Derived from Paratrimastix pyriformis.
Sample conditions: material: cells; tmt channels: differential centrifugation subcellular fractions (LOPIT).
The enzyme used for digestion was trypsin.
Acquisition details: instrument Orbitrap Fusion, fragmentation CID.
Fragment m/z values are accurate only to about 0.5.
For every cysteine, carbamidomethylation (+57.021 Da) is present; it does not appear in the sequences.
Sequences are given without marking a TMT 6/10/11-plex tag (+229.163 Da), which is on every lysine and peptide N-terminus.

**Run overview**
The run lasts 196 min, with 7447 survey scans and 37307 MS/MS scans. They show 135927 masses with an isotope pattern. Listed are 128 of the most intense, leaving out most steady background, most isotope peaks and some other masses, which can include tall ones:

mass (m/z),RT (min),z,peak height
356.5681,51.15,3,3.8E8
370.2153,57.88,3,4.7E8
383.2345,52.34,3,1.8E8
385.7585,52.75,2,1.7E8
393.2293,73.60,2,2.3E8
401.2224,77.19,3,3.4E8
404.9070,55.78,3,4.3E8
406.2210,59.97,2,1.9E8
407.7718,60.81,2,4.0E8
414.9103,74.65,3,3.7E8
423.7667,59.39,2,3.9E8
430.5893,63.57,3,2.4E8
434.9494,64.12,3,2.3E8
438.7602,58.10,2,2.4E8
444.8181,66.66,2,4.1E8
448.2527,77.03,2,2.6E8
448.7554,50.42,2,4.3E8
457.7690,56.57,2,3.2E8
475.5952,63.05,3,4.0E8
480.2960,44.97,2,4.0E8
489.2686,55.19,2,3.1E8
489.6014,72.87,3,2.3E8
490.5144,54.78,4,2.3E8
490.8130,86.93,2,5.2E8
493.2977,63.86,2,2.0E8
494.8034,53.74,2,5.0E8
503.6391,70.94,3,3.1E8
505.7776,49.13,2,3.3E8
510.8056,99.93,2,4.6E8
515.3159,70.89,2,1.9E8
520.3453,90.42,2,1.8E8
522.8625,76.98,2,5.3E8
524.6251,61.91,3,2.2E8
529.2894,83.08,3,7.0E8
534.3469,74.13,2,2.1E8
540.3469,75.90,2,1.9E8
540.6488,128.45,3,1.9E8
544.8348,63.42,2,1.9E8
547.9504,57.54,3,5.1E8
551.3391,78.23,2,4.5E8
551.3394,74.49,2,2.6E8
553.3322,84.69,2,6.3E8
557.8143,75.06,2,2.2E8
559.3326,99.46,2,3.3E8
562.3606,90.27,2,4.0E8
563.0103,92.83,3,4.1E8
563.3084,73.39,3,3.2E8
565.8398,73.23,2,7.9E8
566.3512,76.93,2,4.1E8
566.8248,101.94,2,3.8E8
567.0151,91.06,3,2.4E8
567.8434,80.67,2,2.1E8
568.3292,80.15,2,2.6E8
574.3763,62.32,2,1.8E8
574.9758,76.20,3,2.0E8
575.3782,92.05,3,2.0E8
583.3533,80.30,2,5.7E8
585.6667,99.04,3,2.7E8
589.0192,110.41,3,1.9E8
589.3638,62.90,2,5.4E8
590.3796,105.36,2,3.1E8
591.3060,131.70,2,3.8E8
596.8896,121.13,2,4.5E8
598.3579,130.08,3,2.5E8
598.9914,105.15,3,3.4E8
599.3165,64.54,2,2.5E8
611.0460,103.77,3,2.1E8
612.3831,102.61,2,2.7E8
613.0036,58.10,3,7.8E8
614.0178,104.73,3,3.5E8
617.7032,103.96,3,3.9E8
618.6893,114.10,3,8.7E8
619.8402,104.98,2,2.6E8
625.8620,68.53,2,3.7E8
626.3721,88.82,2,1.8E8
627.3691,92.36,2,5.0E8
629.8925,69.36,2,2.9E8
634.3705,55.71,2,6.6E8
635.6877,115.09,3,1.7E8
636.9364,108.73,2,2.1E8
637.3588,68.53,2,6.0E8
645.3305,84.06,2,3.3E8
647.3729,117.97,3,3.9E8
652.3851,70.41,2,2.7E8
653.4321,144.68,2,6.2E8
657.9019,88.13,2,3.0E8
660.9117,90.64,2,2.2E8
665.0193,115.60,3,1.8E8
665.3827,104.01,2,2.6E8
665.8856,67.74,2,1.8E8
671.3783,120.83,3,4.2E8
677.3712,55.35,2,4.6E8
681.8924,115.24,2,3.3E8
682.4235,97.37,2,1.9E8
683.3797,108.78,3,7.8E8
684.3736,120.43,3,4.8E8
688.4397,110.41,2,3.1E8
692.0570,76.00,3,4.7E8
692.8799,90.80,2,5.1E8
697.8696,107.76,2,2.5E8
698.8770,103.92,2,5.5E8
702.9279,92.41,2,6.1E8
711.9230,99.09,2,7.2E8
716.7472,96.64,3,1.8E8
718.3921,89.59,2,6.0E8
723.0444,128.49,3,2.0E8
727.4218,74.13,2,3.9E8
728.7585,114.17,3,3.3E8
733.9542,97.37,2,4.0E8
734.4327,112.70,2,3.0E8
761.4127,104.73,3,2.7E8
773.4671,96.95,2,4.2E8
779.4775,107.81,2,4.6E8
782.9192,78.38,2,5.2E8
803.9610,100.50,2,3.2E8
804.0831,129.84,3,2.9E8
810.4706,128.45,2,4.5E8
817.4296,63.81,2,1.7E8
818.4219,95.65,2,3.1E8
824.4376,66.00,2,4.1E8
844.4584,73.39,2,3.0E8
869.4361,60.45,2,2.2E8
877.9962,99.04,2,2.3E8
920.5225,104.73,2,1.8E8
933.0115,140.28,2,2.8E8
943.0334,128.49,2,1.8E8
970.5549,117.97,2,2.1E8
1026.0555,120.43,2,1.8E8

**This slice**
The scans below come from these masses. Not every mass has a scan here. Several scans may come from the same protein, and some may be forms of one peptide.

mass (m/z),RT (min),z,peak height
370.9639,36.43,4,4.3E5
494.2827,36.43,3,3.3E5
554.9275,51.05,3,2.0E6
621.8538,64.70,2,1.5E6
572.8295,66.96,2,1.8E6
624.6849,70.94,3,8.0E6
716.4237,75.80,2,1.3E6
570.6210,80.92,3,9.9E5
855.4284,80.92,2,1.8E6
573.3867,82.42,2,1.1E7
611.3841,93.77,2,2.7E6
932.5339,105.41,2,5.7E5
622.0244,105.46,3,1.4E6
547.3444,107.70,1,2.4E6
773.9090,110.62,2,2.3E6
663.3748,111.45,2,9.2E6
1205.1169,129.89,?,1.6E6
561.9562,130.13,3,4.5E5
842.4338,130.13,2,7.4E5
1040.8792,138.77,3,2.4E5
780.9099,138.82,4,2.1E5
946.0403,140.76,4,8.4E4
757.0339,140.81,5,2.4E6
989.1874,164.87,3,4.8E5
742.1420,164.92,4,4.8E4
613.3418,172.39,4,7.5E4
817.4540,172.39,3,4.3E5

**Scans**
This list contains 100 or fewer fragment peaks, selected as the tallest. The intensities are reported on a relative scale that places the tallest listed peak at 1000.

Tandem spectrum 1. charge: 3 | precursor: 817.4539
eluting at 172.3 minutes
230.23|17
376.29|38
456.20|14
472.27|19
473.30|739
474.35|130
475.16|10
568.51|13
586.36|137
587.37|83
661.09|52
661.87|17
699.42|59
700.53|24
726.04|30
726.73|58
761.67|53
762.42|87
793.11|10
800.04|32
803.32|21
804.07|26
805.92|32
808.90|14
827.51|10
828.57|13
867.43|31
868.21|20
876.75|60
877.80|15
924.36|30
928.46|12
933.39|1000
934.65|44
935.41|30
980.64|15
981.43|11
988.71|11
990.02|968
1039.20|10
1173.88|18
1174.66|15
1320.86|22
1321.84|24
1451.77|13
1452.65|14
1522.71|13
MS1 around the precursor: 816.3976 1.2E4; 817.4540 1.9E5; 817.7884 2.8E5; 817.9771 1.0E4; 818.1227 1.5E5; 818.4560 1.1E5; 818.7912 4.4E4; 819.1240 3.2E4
Peak identities: 376.29 = y1 | 473.30 = y2 | 474.35 = y2 13C | 586.36 = y3 | 661.09 = b9 2+ | 699.42 = y4 | 700.53 = y4 13C | 803.32 = b12-H2O 2+ | 827.51 = y5 | 867.43 = b13-H2O 2+ | 876.75 = b13 2+ | 933.39 = y14 2+ or b14 2+ | 1451.77 = b10 | 1452.65 = b10 13C | 1522.71 = b11
Putative peptide: LIEAECDLFMATQLLPK [99%]

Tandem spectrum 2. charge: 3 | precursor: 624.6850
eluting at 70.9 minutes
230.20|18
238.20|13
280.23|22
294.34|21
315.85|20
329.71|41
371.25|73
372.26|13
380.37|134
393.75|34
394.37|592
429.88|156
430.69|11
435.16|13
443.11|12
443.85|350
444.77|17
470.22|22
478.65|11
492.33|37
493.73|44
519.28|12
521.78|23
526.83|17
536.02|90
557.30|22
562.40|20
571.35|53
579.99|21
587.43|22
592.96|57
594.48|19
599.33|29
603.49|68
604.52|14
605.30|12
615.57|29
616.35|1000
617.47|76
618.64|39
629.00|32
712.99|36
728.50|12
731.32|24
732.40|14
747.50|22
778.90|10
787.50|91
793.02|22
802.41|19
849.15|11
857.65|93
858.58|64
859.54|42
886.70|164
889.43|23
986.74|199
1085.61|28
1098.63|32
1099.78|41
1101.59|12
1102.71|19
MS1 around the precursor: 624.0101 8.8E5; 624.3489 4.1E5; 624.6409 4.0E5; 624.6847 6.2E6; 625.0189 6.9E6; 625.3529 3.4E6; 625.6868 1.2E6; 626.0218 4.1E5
Peak identities: 294.34 = b1 2+ | 394.37 = b3 2+ | 443.85 = b4 2+ | 492.33 = b5 2+ | 493.73 = y9 2+ | 536.02 = b6 2+ | 571.35 = b7 2+ | 587.43 = b1 | 616.35 = y5 | 617.47 = y5 13C | 629.00 = b8 2+ | 712.99 = b10 2+ | 731.32 = y6 | 732.40 = y6 13C | 787.50 = b3 | 793.02 = b11 2+ | 886.70 = b4 | 889.43 = y8 | 986.74 = y9 | 1085.61 = y10
Putative peptide: KAEVPSADPACLR [99%]

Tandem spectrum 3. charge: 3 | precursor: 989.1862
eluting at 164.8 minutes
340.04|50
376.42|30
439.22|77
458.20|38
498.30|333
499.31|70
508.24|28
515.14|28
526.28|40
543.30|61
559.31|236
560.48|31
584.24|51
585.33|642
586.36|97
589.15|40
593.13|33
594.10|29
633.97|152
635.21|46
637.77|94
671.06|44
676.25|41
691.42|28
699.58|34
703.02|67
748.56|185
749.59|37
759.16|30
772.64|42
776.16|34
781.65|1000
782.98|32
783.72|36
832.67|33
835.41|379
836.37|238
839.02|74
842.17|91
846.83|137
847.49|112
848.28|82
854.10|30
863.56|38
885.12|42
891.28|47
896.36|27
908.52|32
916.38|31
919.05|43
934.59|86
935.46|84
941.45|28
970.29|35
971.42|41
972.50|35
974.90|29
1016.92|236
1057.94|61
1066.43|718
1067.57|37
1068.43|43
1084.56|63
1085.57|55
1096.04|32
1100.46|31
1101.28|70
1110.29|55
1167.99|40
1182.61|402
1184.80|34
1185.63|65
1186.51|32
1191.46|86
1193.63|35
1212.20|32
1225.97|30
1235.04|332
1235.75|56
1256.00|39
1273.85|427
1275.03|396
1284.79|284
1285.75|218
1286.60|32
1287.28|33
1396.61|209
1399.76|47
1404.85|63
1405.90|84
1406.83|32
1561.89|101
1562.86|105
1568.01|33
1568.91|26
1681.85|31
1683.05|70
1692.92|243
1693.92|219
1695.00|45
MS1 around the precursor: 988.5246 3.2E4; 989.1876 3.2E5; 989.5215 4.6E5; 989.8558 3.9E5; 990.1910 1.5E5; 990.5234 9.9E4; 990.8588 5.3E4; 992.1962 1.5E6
Peak identities: 498.30 = y4 | 499.31 = y4 13C | 559.31 = b3 | 560.48 = b3 13C | 585.33 = y5 | 586.36 = y5 13C | 637.77 = y11 2+ | 703.02 = y12 2+ | 748.56 = y6 | 749.59 = y6 13C | 781.65 = b12 2+ | 835.41 = y7 | 836.37 = y7 13C | 846.83 = b13 2+ | 891.28 = y15 2+ | 934.59 = y8 | 971.42 = b7 | 1016.92 = b16 2+ | 1066.43 = b17 2+ | 1084.56 = b8 | 1185.63 = b9 | 1186.51 = b9 13C | 1191.46 = b19 2+ | 1235.04 = b20 2+ | 1273.85 = y11 | 1275.03 = y11 13C | 1284.79 = b10 | 1285.75 = b10 13C | 1396.61 = b23 2+ | 1404.85 = y12 | 1561.89 = b12 | 1562.86 = b12 13C | 1568.01 = y13 | 1568.91 = y13 13C | 1681.85 = y14 | 1692.92 = b13 | 1693.92 = b13 13C
Putative peptide: DITPGEELTVNYMPELVSYSPLIR [99%]

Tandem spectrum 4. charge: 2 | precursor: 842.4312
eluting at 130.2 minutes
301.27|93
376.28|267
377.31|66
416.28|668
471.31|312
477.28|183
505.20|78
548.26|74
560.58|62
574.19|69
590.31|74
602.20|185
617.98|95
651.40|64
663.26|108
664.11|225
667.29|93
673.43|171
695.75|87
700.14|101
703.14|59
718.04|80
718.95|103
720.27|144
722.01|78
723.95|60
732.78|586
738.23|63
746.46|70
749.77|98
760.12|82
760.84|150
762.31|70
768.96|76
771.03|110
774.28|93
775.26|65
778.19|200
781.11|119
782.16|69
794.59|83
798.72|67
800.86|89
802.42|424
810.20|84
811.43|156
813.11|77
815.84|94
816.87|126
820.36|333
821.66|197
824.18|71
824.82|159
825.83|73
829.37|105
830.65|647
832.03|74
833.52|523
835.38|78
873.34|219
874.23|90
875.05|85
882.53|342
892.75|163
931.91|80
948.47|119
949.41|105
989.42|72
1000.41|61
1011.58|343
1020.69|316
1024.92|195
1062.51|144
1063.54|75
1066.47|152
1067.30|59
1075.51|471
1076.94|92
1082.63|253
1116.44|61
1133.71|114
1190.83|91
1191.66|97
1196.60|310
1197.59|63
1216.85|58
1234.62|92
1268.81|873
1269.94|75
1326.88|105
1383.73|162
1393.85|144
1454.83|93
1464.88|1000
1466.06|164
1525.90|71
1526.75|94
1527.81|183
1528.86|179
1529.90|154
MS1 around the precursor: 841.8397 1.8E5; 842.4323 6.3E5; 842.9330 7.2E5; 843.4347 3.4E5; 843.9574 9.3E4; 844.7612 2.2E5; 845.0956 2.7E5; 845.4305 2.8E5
Peak identities: 301.27 = b1 | 416.28 = b2 | 574.19 = a3 | 602.20 = b3 | 673.43 = b4 | 802.42 = b5 | 811.43 = y7 | 833.52 = prec-H2O 2+ | 873.34 = b6 | 874.23 = b6 13C | 882.53 = y8 | 1011.58 = y9 | 1020.69 = b7 | 1082.63 = y10 | 1133.71 = b8 | 1216.85 = b9-H2O | 1234.62 = b9 | 1268.81 = y11 | 1269.94 = y11 13C | 1383.73 = y12
Putative peptide: ADWAEAFITSTSR [99%]

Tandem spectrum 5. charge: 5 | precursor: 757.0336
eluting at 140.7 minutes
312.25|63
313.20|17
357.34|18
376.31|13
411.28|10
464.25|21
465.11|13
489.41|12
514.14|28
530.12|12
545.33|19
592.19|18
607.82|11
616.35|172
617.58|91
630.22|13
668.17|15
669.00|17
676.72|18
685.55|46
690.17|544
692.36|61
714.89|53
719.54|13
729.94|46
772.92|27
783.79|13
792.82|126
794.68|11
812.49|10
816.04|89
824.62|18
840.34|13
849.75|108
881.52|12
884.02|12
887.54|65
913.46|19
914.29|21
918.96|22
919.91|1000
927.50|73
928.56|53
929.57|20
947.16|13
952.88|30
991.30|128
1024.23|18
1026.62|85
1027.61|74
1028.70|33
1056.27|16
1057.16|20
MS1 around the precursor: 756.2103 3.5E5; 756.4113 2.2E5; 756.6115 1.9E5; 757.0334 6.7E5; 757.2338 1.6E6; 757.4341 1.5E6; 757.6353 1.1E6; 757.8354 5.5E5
Peak identities: 616.35 = b4 | 927.50 = b7 | 928.56 = b7 13C | 1026.62 = b8
Putative peptide: TDVAPVDVPLTEELADDLAHVKPASHLLK [90%]

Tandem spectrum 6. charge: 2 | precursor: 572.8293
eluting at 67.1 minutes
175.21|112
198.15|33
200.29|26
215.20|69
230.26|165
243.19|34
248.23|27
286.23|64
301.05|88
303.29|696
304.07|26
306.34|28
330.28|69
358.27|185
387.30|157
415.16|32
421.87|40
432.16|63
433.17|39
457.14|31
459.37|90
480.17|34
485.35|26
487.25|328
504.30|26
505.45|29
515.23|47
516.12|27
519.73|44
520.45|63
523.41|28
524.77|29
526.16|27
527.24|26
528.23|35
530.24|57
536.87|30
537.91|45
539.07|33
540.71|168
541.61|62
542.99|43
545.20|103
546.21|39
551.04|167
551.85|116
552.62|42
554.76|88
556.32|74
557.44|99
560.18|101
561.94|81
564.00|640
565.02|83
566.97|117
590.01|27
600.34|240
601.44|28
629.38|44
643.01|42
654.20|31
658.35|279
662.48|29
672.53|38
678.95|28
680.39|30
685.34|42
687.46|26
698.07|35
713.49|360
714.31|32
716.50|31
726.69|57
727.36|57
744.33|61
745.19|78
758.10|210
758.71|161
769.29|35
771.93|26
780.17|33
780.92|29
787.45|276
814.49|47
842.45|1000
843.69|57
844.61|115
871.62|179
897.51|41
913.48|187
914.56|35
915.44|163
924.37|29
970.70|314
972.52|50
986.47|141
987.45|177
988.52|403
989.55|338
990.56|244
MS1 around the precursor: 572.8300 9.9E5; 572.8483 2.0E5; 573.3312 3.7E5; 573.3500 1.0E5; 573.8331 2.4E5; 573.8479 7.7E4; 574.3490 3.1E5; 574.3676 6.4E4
Peak identities: 175.21 = y1 | 303.29 = y3 | 330.28 = a1 | 358.27 = b1 | 415.16 = y4-NH3 | 432.16 = y4 | 459.37 = a2 | 487.25 = b2 | 528.23 = y5-NH3 | 545.20 = y5 | 546.21 = y5 13C | 564.00 = prec-H2O 2+ | 600.34 = b3 | 601.44 = b3 13C | 658.35 = y6 | 713.49 = b4 | 714.31 = b4 13C | 787.45 = y7 | 842.45 = b5 | 913.48 = b6 | 914.56 = b6 13C | 970.70 = b7
Putative peptide: QELLEAGR [95%]

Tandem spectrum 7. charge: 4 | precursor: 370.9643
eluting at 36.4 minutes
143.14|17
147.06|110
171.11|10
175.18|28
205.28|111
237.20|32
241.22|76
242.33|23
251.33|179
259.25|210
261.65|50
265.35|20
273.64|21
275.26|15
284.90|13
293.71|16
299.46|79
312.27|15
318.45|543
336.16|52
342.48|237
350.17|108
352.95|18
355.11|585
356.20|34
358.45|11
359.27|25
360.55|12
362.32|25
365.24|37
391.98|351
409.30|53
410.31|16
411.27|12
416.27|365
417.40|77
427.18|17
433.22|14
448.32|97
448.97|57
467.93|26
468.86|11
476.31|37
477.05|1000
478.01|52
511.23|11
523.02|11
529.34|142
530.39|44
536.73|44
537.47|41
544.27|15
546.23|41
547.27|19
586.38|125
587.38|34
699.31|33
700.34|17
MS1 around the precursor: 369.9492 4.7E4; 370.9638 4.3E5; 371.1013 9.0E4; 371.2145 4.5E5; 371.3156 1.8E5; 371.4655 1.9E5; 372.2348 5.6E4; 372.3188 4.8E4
Peak identities: 175.18 = y1 | 205.28 = y3 2+ | 318.45 = y8 3+ | 342.48 = y5 2+ | 350.17 = b5 2+ | 359.27 = b1 | 391.98 = y6 2+ | 409.30 = y3 | 410.31 = y3 13C | 416.27 = b2 | 417.40 = b2 13C | 448.32 = y7 2+ | 477.05 = y8 2+ | 529.34 = b3 | 530.39 = b3 13C | 546.23 = y4 | 547.27 = y4 13C | 586.38 = b4 | 587.38 = b4 13C | 699.31 = b5 | 700.34 = b5 13C
Putative peptide: EGIGLVHHPHR [99%]

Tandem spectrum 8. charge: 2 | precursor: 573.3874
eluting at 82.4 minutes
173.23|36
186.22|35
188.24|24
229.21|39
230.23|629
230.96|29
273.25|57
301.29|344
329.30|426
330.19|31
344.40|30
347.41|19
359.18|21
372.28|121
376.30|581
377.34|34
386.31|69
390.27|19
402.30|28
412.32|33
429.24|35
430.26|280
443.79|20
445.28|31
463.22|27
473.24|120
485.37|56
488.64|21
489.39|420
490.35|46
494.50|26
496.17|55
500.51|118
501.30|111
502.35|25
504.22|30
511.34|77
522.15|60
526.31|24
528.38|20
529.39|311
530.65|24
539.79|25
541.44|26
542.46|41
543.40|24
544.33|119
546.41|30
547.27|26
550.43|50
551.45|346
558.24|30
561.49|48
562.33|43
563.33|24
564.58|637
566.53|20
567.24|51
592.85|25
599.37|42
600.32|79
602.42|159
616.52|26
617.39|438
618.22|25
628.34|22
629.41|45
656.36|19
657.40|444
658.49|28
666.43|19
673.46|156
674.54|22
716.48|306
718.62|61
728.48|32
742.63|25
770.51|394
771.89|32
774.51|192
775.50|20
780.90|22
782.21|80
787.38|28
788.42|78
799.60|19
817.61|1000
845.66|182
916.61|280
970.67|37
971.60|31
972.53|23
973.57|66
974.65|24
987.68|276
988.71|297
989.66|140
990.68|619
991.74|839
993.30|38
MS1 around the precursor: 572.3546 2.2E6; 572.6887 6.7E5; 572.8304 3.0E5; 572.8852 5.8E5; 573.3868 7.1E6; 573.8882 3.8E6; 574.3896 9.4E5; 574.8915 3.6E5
Peak identities: 273.25 = a1 | 301.29 = b1 | 372.28 = b2 | 376.30 = y1 | 377.34 = y1 13C | 445.28 = a3 | 473.24 = b3 | 489.39 = y2 | 490.35 = y2 13C | 526.31 = b4-H2O | 544.33 = b4 | 564.58 = prec-H2O 2+ | 602.42 = y3 | 657.40 = b5 | 658.49 = b5 13C | 673.46 = y4 | 674.54 = y4 13C | 770.51 = b6 | 774.51 = y5 | 775.50 = y5 13C | 845.66 = y6
Putative peptide: AATALLK [99%]

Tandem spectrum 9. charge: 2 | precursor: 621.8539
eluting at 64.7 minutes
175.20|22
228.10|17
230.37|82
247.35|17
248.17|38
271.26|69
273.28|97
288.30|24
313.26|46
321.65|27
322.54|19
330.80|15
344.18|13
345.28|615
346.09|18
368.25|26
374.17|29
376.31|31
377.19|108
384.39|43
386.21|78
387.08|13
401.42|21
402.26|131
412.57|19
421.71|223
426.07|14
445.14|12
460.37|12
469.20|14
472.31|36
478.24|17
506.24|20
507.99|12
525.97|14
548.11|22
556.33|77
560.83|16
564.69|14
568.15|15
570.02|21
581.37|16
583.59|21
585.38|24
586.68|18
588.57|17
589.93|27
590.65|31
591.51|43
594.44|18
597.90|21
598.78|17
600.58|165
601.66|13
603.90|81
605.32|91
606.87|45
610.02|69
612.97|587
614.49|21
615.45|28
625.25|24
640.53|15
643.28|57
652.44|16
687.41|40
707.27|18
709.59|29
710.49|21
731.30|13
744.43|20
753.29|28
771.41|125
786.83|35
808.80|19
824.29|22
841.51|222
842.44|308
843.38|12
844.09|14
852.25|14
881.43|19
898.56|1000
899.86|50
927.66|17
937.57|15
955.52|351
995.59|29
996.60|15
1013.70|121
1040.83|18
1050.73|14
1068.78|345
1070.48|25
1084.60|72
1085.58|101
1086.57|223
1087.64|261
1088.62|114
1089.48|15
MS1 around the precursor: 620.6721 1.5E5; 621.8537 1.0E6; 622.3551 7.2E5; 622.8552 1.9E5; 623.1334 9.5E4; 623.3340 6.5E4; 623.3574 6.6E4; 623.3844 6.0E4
Peak identities: 175.20 = y1 | 271.26 = y2-NH3 | 288.30 = y2 | 345.28 = b1 | 374.17 = a2 | 401.42 = y3 | 402.26 = b2 | 472.31 = y4 | 556.33 = b4 | 600.58 = y5 | 601.66 = y5 13C | 612.97 = prec-H2O 2+ | 625.25 = b5-H2O | 643.28 = b5 | 687.41 = y6 | 744.43 = y7 | 771.41 = b6 | 841.51 = y8 | 842.44 = b7 | 843.38 = b7 13C | 898.56 = y9 | 955.52 = b8 | 1068.78 = b9
Putative peptide: DGPGSQALLR [99%]

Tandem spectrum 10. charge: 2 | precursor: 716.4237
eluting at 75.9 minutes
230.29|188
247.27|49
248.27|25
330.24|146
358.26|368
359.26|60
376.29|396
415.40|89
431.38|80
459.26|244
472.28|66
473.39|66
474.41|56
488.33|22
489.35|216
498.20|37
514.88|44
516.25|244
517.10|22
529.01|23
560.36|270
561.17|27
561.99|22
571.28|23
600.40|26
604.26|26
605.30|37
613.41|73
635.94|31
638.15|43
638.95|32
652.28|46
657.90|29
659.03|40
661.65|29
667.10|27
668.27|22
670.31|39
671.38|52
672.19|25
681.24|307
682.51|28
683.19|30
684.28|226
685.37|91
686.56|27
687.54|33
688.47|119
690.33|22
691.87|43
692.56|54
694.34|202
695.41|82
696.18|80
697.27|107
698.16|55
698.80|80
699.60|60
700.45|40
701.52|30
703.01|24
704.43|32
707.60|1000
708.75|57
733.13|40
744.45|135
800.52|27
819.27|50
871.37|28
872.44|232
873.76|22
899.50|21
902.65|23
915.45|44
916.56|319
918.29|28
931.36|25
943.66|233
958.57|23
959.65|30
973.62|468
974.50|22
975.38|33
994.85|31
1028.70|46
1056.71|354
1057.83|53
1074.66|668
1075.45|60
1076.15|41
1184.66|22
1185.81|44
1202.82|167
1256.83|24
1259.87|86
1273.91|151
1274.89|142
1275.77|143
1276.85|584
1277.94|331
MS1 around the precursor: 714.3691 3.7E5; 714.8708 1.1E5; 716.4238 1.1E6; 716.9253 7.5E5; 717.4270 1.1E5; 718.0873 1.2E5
Peak identities: 330.24 = a1 | 358.26 = b1 | 376.29 = y1 | 431.38 = a2 | 459.26 = b2 | 488.33 = a3 | 489.35 = y2 | 516.25 = b3 | 517.10 = b3 13C | 560.36 = y3 | 561.17 = y3 13C | 613.41 = b4 | 688.47 = y4 | 707.60 = prec-H2O 2+ | 744.45 = b5 | 872.44 = b6 | 899.50 = y6-NH3 | 916.56 = y6 | 973.62 = y7 | 974.50 = y7 13C | 1056.71 = b8 | 1057.83 = b8 13C | 1074.66 = y8
Putative peptide: QTGPMQALK [99%]

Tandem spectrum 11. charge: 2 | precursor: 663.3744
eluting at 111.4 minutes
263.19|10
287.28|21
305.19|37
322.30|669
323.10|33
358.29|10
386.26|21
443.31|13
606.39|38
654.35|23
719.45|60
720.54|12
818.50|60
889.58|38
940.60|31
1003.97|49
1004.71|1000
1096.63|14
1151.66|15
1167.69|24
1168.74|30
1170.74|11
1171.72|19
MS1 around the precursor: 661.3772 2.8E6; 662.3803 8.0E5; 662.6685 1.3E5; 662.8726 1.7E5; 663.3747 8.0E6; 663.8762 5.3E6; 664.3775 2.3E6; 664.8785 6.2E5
Peak identities: 287.28 = b1 | 305.19 = y2-NH3 | 322.30 = y2 | 358.29 = a2 | 386.26 = b2 | 443.31 = b3 | 606.39 = b4 | 654.35 = prec-H2O 2+ | 719.45 = b5 | 818.50 = b6 | 889.58 = b7 | 940.60 = y8 | 1004.71 = b8 | 1151.66 = b9
Putative peptide: GVGYLVADFR [99%]

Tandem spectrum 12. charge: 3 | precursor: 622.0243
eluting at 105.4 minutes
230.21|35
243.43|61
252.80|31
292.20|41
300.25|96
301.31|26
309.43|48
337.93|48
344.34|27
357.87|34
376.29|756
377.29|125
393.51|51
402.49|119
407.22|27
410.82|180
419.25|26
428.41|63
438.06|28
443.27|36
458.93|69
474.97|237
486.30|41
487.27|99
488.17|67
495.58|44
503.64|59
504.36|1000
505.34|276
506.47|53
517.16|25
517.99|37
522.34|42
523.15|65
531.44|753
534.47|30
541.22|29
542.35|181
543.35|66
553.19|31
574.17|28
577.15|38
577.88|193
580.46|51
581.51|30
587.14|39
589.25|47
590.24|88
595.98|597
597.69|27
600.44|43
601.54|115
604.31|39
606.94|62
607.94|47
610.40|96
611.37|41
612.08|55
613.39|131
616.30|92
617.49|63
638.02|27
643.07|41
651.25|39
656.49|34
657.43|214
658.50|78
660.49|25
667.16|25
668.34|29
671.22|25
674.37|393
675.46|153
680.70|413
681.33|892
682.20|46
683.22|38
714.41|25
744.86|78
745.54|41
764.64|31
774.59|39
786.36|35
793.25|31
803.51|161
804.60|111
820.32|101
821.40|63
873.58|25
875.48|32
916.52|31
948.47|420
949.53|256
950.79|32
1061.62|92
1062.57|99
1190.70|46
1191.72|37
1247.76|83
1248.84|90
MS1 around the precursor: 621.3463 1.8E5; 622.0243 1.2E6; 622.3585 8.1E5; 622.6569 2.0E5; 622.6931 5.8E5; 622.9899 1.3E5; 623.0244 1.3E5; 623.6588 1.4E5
Peak identities: 344.34 = b1 | 376.29 = y1 | 377.29 = y1 13C | 402.49 = y5 2+ | 410.82 = b5 2+ | 443.27 = b2 | 458.93 = y6 2+ | 474.97 = b6 2+ | 486.30 = y2-H2O | 487.27 = y2-NH3 | 504.36 = y2 | 505.34 = y2 13C | 531.44 = b7 2+ | 542.35 = b3 | 543.35 = b3 13C | 595.98 = b8 2+ | 600.44 = y3-NH3 | 604.31 = y8 2+ | 616.30 = prec-H2O 3+ | 657.43 = b4 | 658.50 = b4 13C | 674.37 = y4 | 675.46 = y4 13C | 681.33 = b10 2+ | 744.86 = b11 2+ | 803.51 = y5 | 820.32 = b5 | 821.40 = b5 13C | 916.52 = y6 | 948.47 = b6 | 949.53 = b6 13C | 1061.62 = b7 | 1247.76 = b9
Putative peptide: NVVDYQIEGLQK [99%]

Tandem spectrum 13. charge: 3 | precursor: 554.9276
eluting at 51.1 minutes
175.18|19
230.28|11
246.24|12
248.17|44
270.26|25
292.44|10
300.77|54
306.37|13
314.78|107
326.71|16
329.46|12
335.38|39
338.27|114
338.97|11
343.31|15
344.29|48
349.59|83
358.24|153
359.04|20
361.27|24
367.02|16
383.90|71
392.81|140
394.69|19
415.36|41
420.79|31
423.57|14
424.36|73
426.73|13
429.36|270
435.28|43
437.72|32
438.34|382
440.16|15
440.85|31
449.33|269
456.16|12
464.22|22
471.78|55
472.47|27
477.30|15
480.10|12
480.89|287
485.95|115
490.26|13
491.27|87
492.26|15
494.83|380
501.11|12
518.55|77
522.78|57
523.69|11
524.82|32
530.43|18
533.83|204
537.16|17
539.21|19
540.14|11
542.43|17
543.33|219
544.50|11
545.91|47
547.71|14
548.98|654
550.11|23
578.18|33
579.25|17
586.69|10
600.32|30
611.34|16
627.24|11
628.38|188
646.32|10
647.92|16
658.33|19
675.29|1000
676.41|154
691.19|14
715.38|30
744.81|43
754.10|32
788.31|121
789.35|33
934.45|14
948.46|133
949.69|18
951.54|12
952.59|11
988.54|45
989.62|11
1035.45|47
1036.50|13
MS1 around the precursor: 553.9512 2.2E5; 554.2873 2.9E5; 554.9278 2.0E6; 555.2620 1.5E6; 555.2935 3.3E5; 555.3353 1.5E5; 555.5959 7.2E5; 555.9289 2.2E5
Peak identities: 314.78 = b3 2+ | 338.27 = y5 2+ | 358.24 = b4 2+ | 429.36 = b5-H2O 2+ | 438.34 = b5 2+ | 464.22 = y3 | 485.95 = b6-H2O 2+ | 491.27 = b2 | 492.26 = b2 13C | 494.83 = b6 2+ | 543.33 = b7 2+ | 548.98 = prec-H2O 3+ | 578.18 = y4 | 628.38 = b3 | 675.29 = y5 | 676.41 = y5 13C | 715.38 = b4 | 744.81 = b10 2+ | 788.31 = y6 | 789.35 = y6 13C | 948.46 = y7 | 988.54 = b6 | 989.62 = b6 13C | 1035.45 = y8 | 1036.50 = y8 13C
Putative peptide: FNHSCIPNCER [99%]

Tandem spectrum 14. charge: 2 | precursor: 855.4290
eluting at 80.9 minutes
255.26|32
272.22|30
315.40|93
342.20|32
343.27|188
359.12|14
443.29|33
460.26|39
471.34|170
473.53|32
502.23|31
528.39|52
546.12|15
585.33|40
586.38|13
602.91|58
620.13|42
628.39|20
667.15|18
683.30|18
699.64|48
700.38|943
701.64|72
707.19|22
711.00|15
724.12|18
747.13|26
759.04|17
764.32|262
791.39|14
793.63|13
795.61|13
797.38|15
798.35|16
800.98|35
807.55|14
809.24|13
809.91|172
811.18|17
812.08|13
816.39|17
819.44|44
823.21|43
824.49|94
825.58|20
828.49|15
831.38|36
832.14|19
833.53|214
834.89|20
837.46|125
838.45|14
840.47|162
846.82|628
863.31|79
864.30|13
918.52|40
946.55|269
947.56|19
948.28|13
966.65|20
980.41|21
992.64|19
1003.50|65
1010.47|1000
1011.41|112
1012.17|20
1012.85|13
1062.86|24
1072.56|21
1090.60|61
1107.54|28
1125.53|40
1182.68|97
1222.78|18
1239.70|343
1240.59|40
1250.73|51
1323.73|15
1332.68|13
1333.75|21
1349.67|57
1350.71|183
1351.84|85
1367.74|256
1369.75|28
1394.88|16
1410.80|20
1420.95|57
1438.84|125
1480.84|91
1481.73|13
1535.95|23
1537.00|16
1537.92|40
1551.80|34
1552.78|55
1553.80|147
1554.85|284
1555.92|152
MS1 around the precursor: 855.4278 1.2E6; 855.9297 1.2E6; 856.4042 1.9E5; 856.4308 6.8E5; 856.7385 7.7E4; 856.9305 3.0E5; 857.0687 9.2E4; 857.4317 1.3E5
Peak identities: 255.26 = y2-NH3 | 272.22 = y2 | 315.40 = a1 | 342.20 = y3-NH3 | 343.27 = b1 | 460.26 = y4 | 471.34 = b2 | 528.39 = b3 | 585.33 = b4 | 586.38 = b4 13C | 700.38 = b5 | 707.19 = y6 | 764.32 = y7 | 819.44 = a6 | 846.82 = prec-H2O 2+ | 863.31 = y8 | 864.30 = y8 13C | 918.52 = a7 | 946.55 = b7 | 947.56 = b7 13C | 1003.50 = b8 | 1010.47 = y9 | 1011.41 = y9 13C | 1072.56 = b9-H2O | 1090.60 = b9 | 1107.54 = y10-H2O | 1125.53 = y10 | 1182.68 = y11 | 1239.70 = y12 | 1240.59 = y12 13C | 1250.73 = b10 | 1333.75 = b11-H2O | 1349.67 = y13-H2O | 1350.71 = y13-NH3 | 1351.84 = y13-NH3 13C | 1367.74 = y13 | 1438.84 = b12 | 1535.95 = b13 | 1537.00 = b13 13C
Putative peptide: LQGGDFVGSCTSPR [99%]

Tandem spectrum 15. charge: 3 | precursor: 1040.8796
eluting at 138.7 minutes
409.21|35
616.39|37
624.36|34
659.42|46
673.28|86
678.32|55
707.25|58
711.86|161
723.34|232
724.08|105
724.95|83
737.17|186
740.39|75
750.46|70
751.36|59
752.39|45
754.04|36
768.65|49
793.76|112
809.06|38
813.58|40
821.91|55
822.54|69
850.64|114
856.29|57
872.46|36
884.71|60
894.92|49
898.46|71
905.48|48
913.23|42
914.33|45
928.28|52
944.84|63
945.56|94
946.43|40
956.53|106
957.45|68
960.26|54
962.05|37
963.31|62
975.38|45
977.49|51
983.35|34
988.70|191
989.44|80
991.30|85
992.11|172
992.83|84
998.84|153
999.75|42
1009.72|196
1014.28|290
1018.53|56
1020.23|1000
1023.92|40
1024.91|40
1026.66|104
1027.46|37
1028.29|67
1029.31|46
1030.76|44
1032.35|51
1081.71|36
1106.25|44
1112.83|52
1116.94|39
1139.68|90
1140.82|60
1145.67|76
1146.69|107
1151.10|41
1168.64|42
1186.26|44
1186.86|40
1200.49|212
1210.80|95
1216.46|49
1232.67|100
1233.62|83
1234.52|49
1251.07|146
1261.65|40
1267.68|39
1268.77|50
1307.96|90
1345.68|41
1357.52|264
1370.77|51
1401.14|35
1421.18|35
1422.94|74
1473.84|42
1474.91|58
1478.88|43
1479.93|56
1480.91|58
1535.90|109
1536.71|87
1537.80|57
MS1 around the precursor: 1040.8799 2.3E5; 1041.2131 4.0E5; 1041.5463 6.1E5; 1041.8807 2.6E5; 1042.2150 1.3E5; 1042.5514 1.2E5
Peak identities: 624.36 = b4 | 673.28 = b11 2+ | 737.17 = b12 2+ | 768.65 = y15 2+ | 793.76 = b13 2+ | 850.64 = b15 2+ | 945.56 = y18 2+ | 988.70 = b8 | 1026.66 = y8 | 1139.68 = y9 | 1140.82 = y9 13C | 1210.80 = y10 | 1267.68 = y11 | 1473.84 = b27 2+ | 1478.88 = y14 | 1535.90 = y15 | 1536.71 = y15 13C
Putative peptide: HEGAVPPAGWLQLGGPGGAIQFENVSFR [99%]

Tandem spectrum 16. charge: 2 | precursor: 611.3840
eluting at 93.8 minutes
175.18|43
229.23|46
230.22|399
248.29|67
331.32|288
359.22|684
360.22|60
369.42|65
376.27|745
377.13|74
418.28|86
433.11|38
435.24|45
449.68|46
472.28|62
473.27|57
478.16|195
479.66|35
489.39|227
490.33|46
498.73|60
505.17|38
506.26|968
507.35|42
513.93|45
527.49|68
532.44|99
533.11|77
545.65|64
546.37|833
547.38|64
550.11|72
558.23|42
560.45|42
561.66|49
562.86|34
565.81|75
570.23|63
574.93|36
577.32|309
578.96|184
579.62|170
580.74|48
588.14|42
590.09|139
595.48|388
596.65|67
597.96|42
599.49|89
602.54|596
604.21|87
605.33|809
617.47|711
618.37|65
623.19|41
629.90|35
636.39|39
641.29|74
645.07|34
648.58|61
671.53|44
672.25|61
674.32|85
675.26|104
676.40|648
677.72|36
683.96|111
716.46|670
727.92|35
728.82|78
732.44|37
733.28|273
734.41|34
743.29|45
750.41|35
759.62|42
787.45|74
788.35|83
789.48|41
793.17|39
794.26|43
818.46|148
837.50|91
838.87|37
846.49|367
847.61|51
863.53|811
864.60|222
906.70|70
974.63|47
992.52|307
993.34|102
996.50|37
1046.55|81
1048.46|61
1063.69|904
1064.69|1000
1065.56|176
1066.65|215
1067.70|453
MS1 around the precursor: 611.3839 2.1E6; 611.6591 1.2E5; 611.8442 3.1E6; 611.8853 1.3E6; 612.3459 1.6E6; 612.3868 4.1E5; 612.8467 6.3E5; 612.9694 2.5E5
Peak identities: 331.32 = a1 | 359.22 = b1 | 360.22 = b1 13C | 376.27 = y1 | 377.13 = y1 13C | 472.28 = y2-NH3 | 478.16 = a2 | 489.39 = y2 | 490.33 = y2 13C | 506.26 = b2 | 507.35 = b2 13C | 546.37 = y3 | 547.38 = y3 13C | 577.32 = a3 | 602.54 = prec-H2O 2+ | 605.33 = b3 | 617.47 = y4 | 618.37 = y4 13C | 676.40 = b4 | 716.46 = y5 | 733.28 = b5 | 734.41 = b5 13C | 818.46 = a6 | 846.49 = b6 | 847.61 = b6 13C | 863.53 = y6 | 864.60 = y6 13C
Putative peptide: EFVAGLK [99%]

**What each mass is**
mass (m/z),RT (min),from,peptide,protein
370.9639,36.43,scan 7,EGIGLVHHPHR,WD40 repeat-containing protein SMU1 (A0ABQ8UKC7)
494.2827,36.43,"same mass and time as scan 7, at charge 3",EGIGLVHHPHR,WD40 repeat-containing protein SMU1 (A0ABQ8UKC7)
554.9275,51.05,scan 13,FNHSCIPNCER,SET domain-containing protein (A0ABQ8UWG2)
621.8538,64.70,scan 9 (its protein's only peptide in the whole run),DGPGSQALLR,Tubulin tyrosine ligase-related (A0ABQ8UQ86) (rests on one peptide)
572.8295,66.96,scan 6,QELLEAGR,SET domain-containing protein (A0ABQ8UWG2)
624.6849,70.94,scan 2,KAEVPSADPACLR,Squalene-tetrahymanol cyclase (A0ABQ8UHK5)
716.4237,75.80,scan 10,QTGPMQALK,WD40 repeat-containing protein SMU1 (A0ABQ8UKC7)
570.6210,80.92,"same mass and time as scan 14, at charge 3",LQGGDFVGSCTSPR,WD40 repeat-containing protein SMU1 (A0ABQ8UKC7)
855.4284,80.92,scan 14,LQGGDFVGSCTSPR,WD40 repeat-containing protein SMU1 (A0ABQ8UKC7)
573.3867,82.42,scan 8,AATALLK,SET domain-containing protein (A0ABQ8UWG2)
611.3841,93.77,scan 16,EFVAGLK,Multidrug resistance-associated protein (A0ABQ8U8I9)
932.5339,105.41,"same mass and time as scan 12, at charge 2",NVVDYQIEGLQK,Ribosome biogenesis protein NOP53 (A0ABQ8UM05)
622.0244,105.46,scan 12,NVVDYQIEGLQK,Ribosome biogenesis protein NOP53 (A0ABQ8UM05)
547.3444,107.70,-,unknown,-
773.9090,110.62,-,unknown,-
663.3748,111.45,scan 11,GVGYLVADFR,Squalene-tetrahymanol cyclase (A0ABQ8UHK5)
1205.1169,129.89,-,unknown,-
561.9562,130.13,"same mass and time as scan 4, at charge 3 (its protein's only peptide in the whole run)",ADWAEAFITSTSR,Aminotransferase (A0ABQ8UH07) (rests on one peptide)
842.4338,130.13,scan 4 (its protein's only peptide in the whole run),ADWAEAFITSTSR,Aminotransferase (A0ABQ8UH07) (rests on one peptide)
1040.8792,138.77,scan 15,HEGAVPPAGWLQLGGPGGAIQFENVSFR,Multidrug resistance-associated protein (A0ABQ8U8I9)
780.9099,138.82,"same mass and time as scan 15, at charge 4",HEGAVPPAGWLQLGGPGGAIQFENVSFR,Multidrug resistance-associated protein (A0ABQ8U8I9)
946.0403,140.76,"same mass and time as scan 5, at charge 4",TDVAPVDVPLTEELADDLAHVKPASHLLK,Ribosome biogenesis protein NOP53 (A0ABQ8UM05)
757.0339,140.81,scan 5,TDVAPVDVPLTEELADDLAHVKPASHLLK,Ribosome biogenesis protein NOP53 (A0ABQ8UM05)
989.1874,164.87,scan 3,DITPGEELTVNYMPELVSYSPLIR,SET domain-containing protein (A0ABQ8UWG2)
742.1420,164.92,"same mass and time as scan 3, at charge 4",DITPGEELTVNYMPELVSYSPLIR,SET domain-containing protein (A0ABQ8UWG2)
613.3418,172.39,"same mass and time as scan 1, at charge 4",LIEAECDLFMATQLLPK,SET domain-containing protein (A0ABQ8UWG2)
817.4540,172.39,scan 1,LIEAECDLFMATQLLPK,SET domain-containing protein (A0ABQ8UWG2)

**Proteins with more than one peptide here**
- Scans 1, 3, 6, 8 and 13: 5 peptides of SET domain-containing protein (PAPYR_1816, A0ABQ8UWG2). These scans cover residues 70-77, 174-190, 367-373, 484-494 and 508-531 of its 604 residues.
- Scans 2 and 11: 2 peptides of Squalene-tetrahymanol cyclase (PAPYR_6428, A0ABQ8UHK5). These scans cover residues 599-611 and 680-689 of its 732 residues.
- Scans 5 and 12: 2 peptides of Ribosome biogenesis protein NOP53 (PAPYR_3600, A0ABQ8UM05). These scans cover residues 361-372 and 475-503 of its 550 residues.
- Scans 7, 10 and 14: 3 peptides of WD40 repeat-containing protein SMU1 (PAPYR_6118, A0ABQ8UKC7). These scans cover residues 149-157, 516-529 and 562-572 of its 591 residues.
- Scans 15 and 16: 2 peptides of Multidrug resistance-associated protein (PAPYR_10083, A0ABQ8U8I9). These scans cover residues 263-290 and 403-409 of its 530 residues.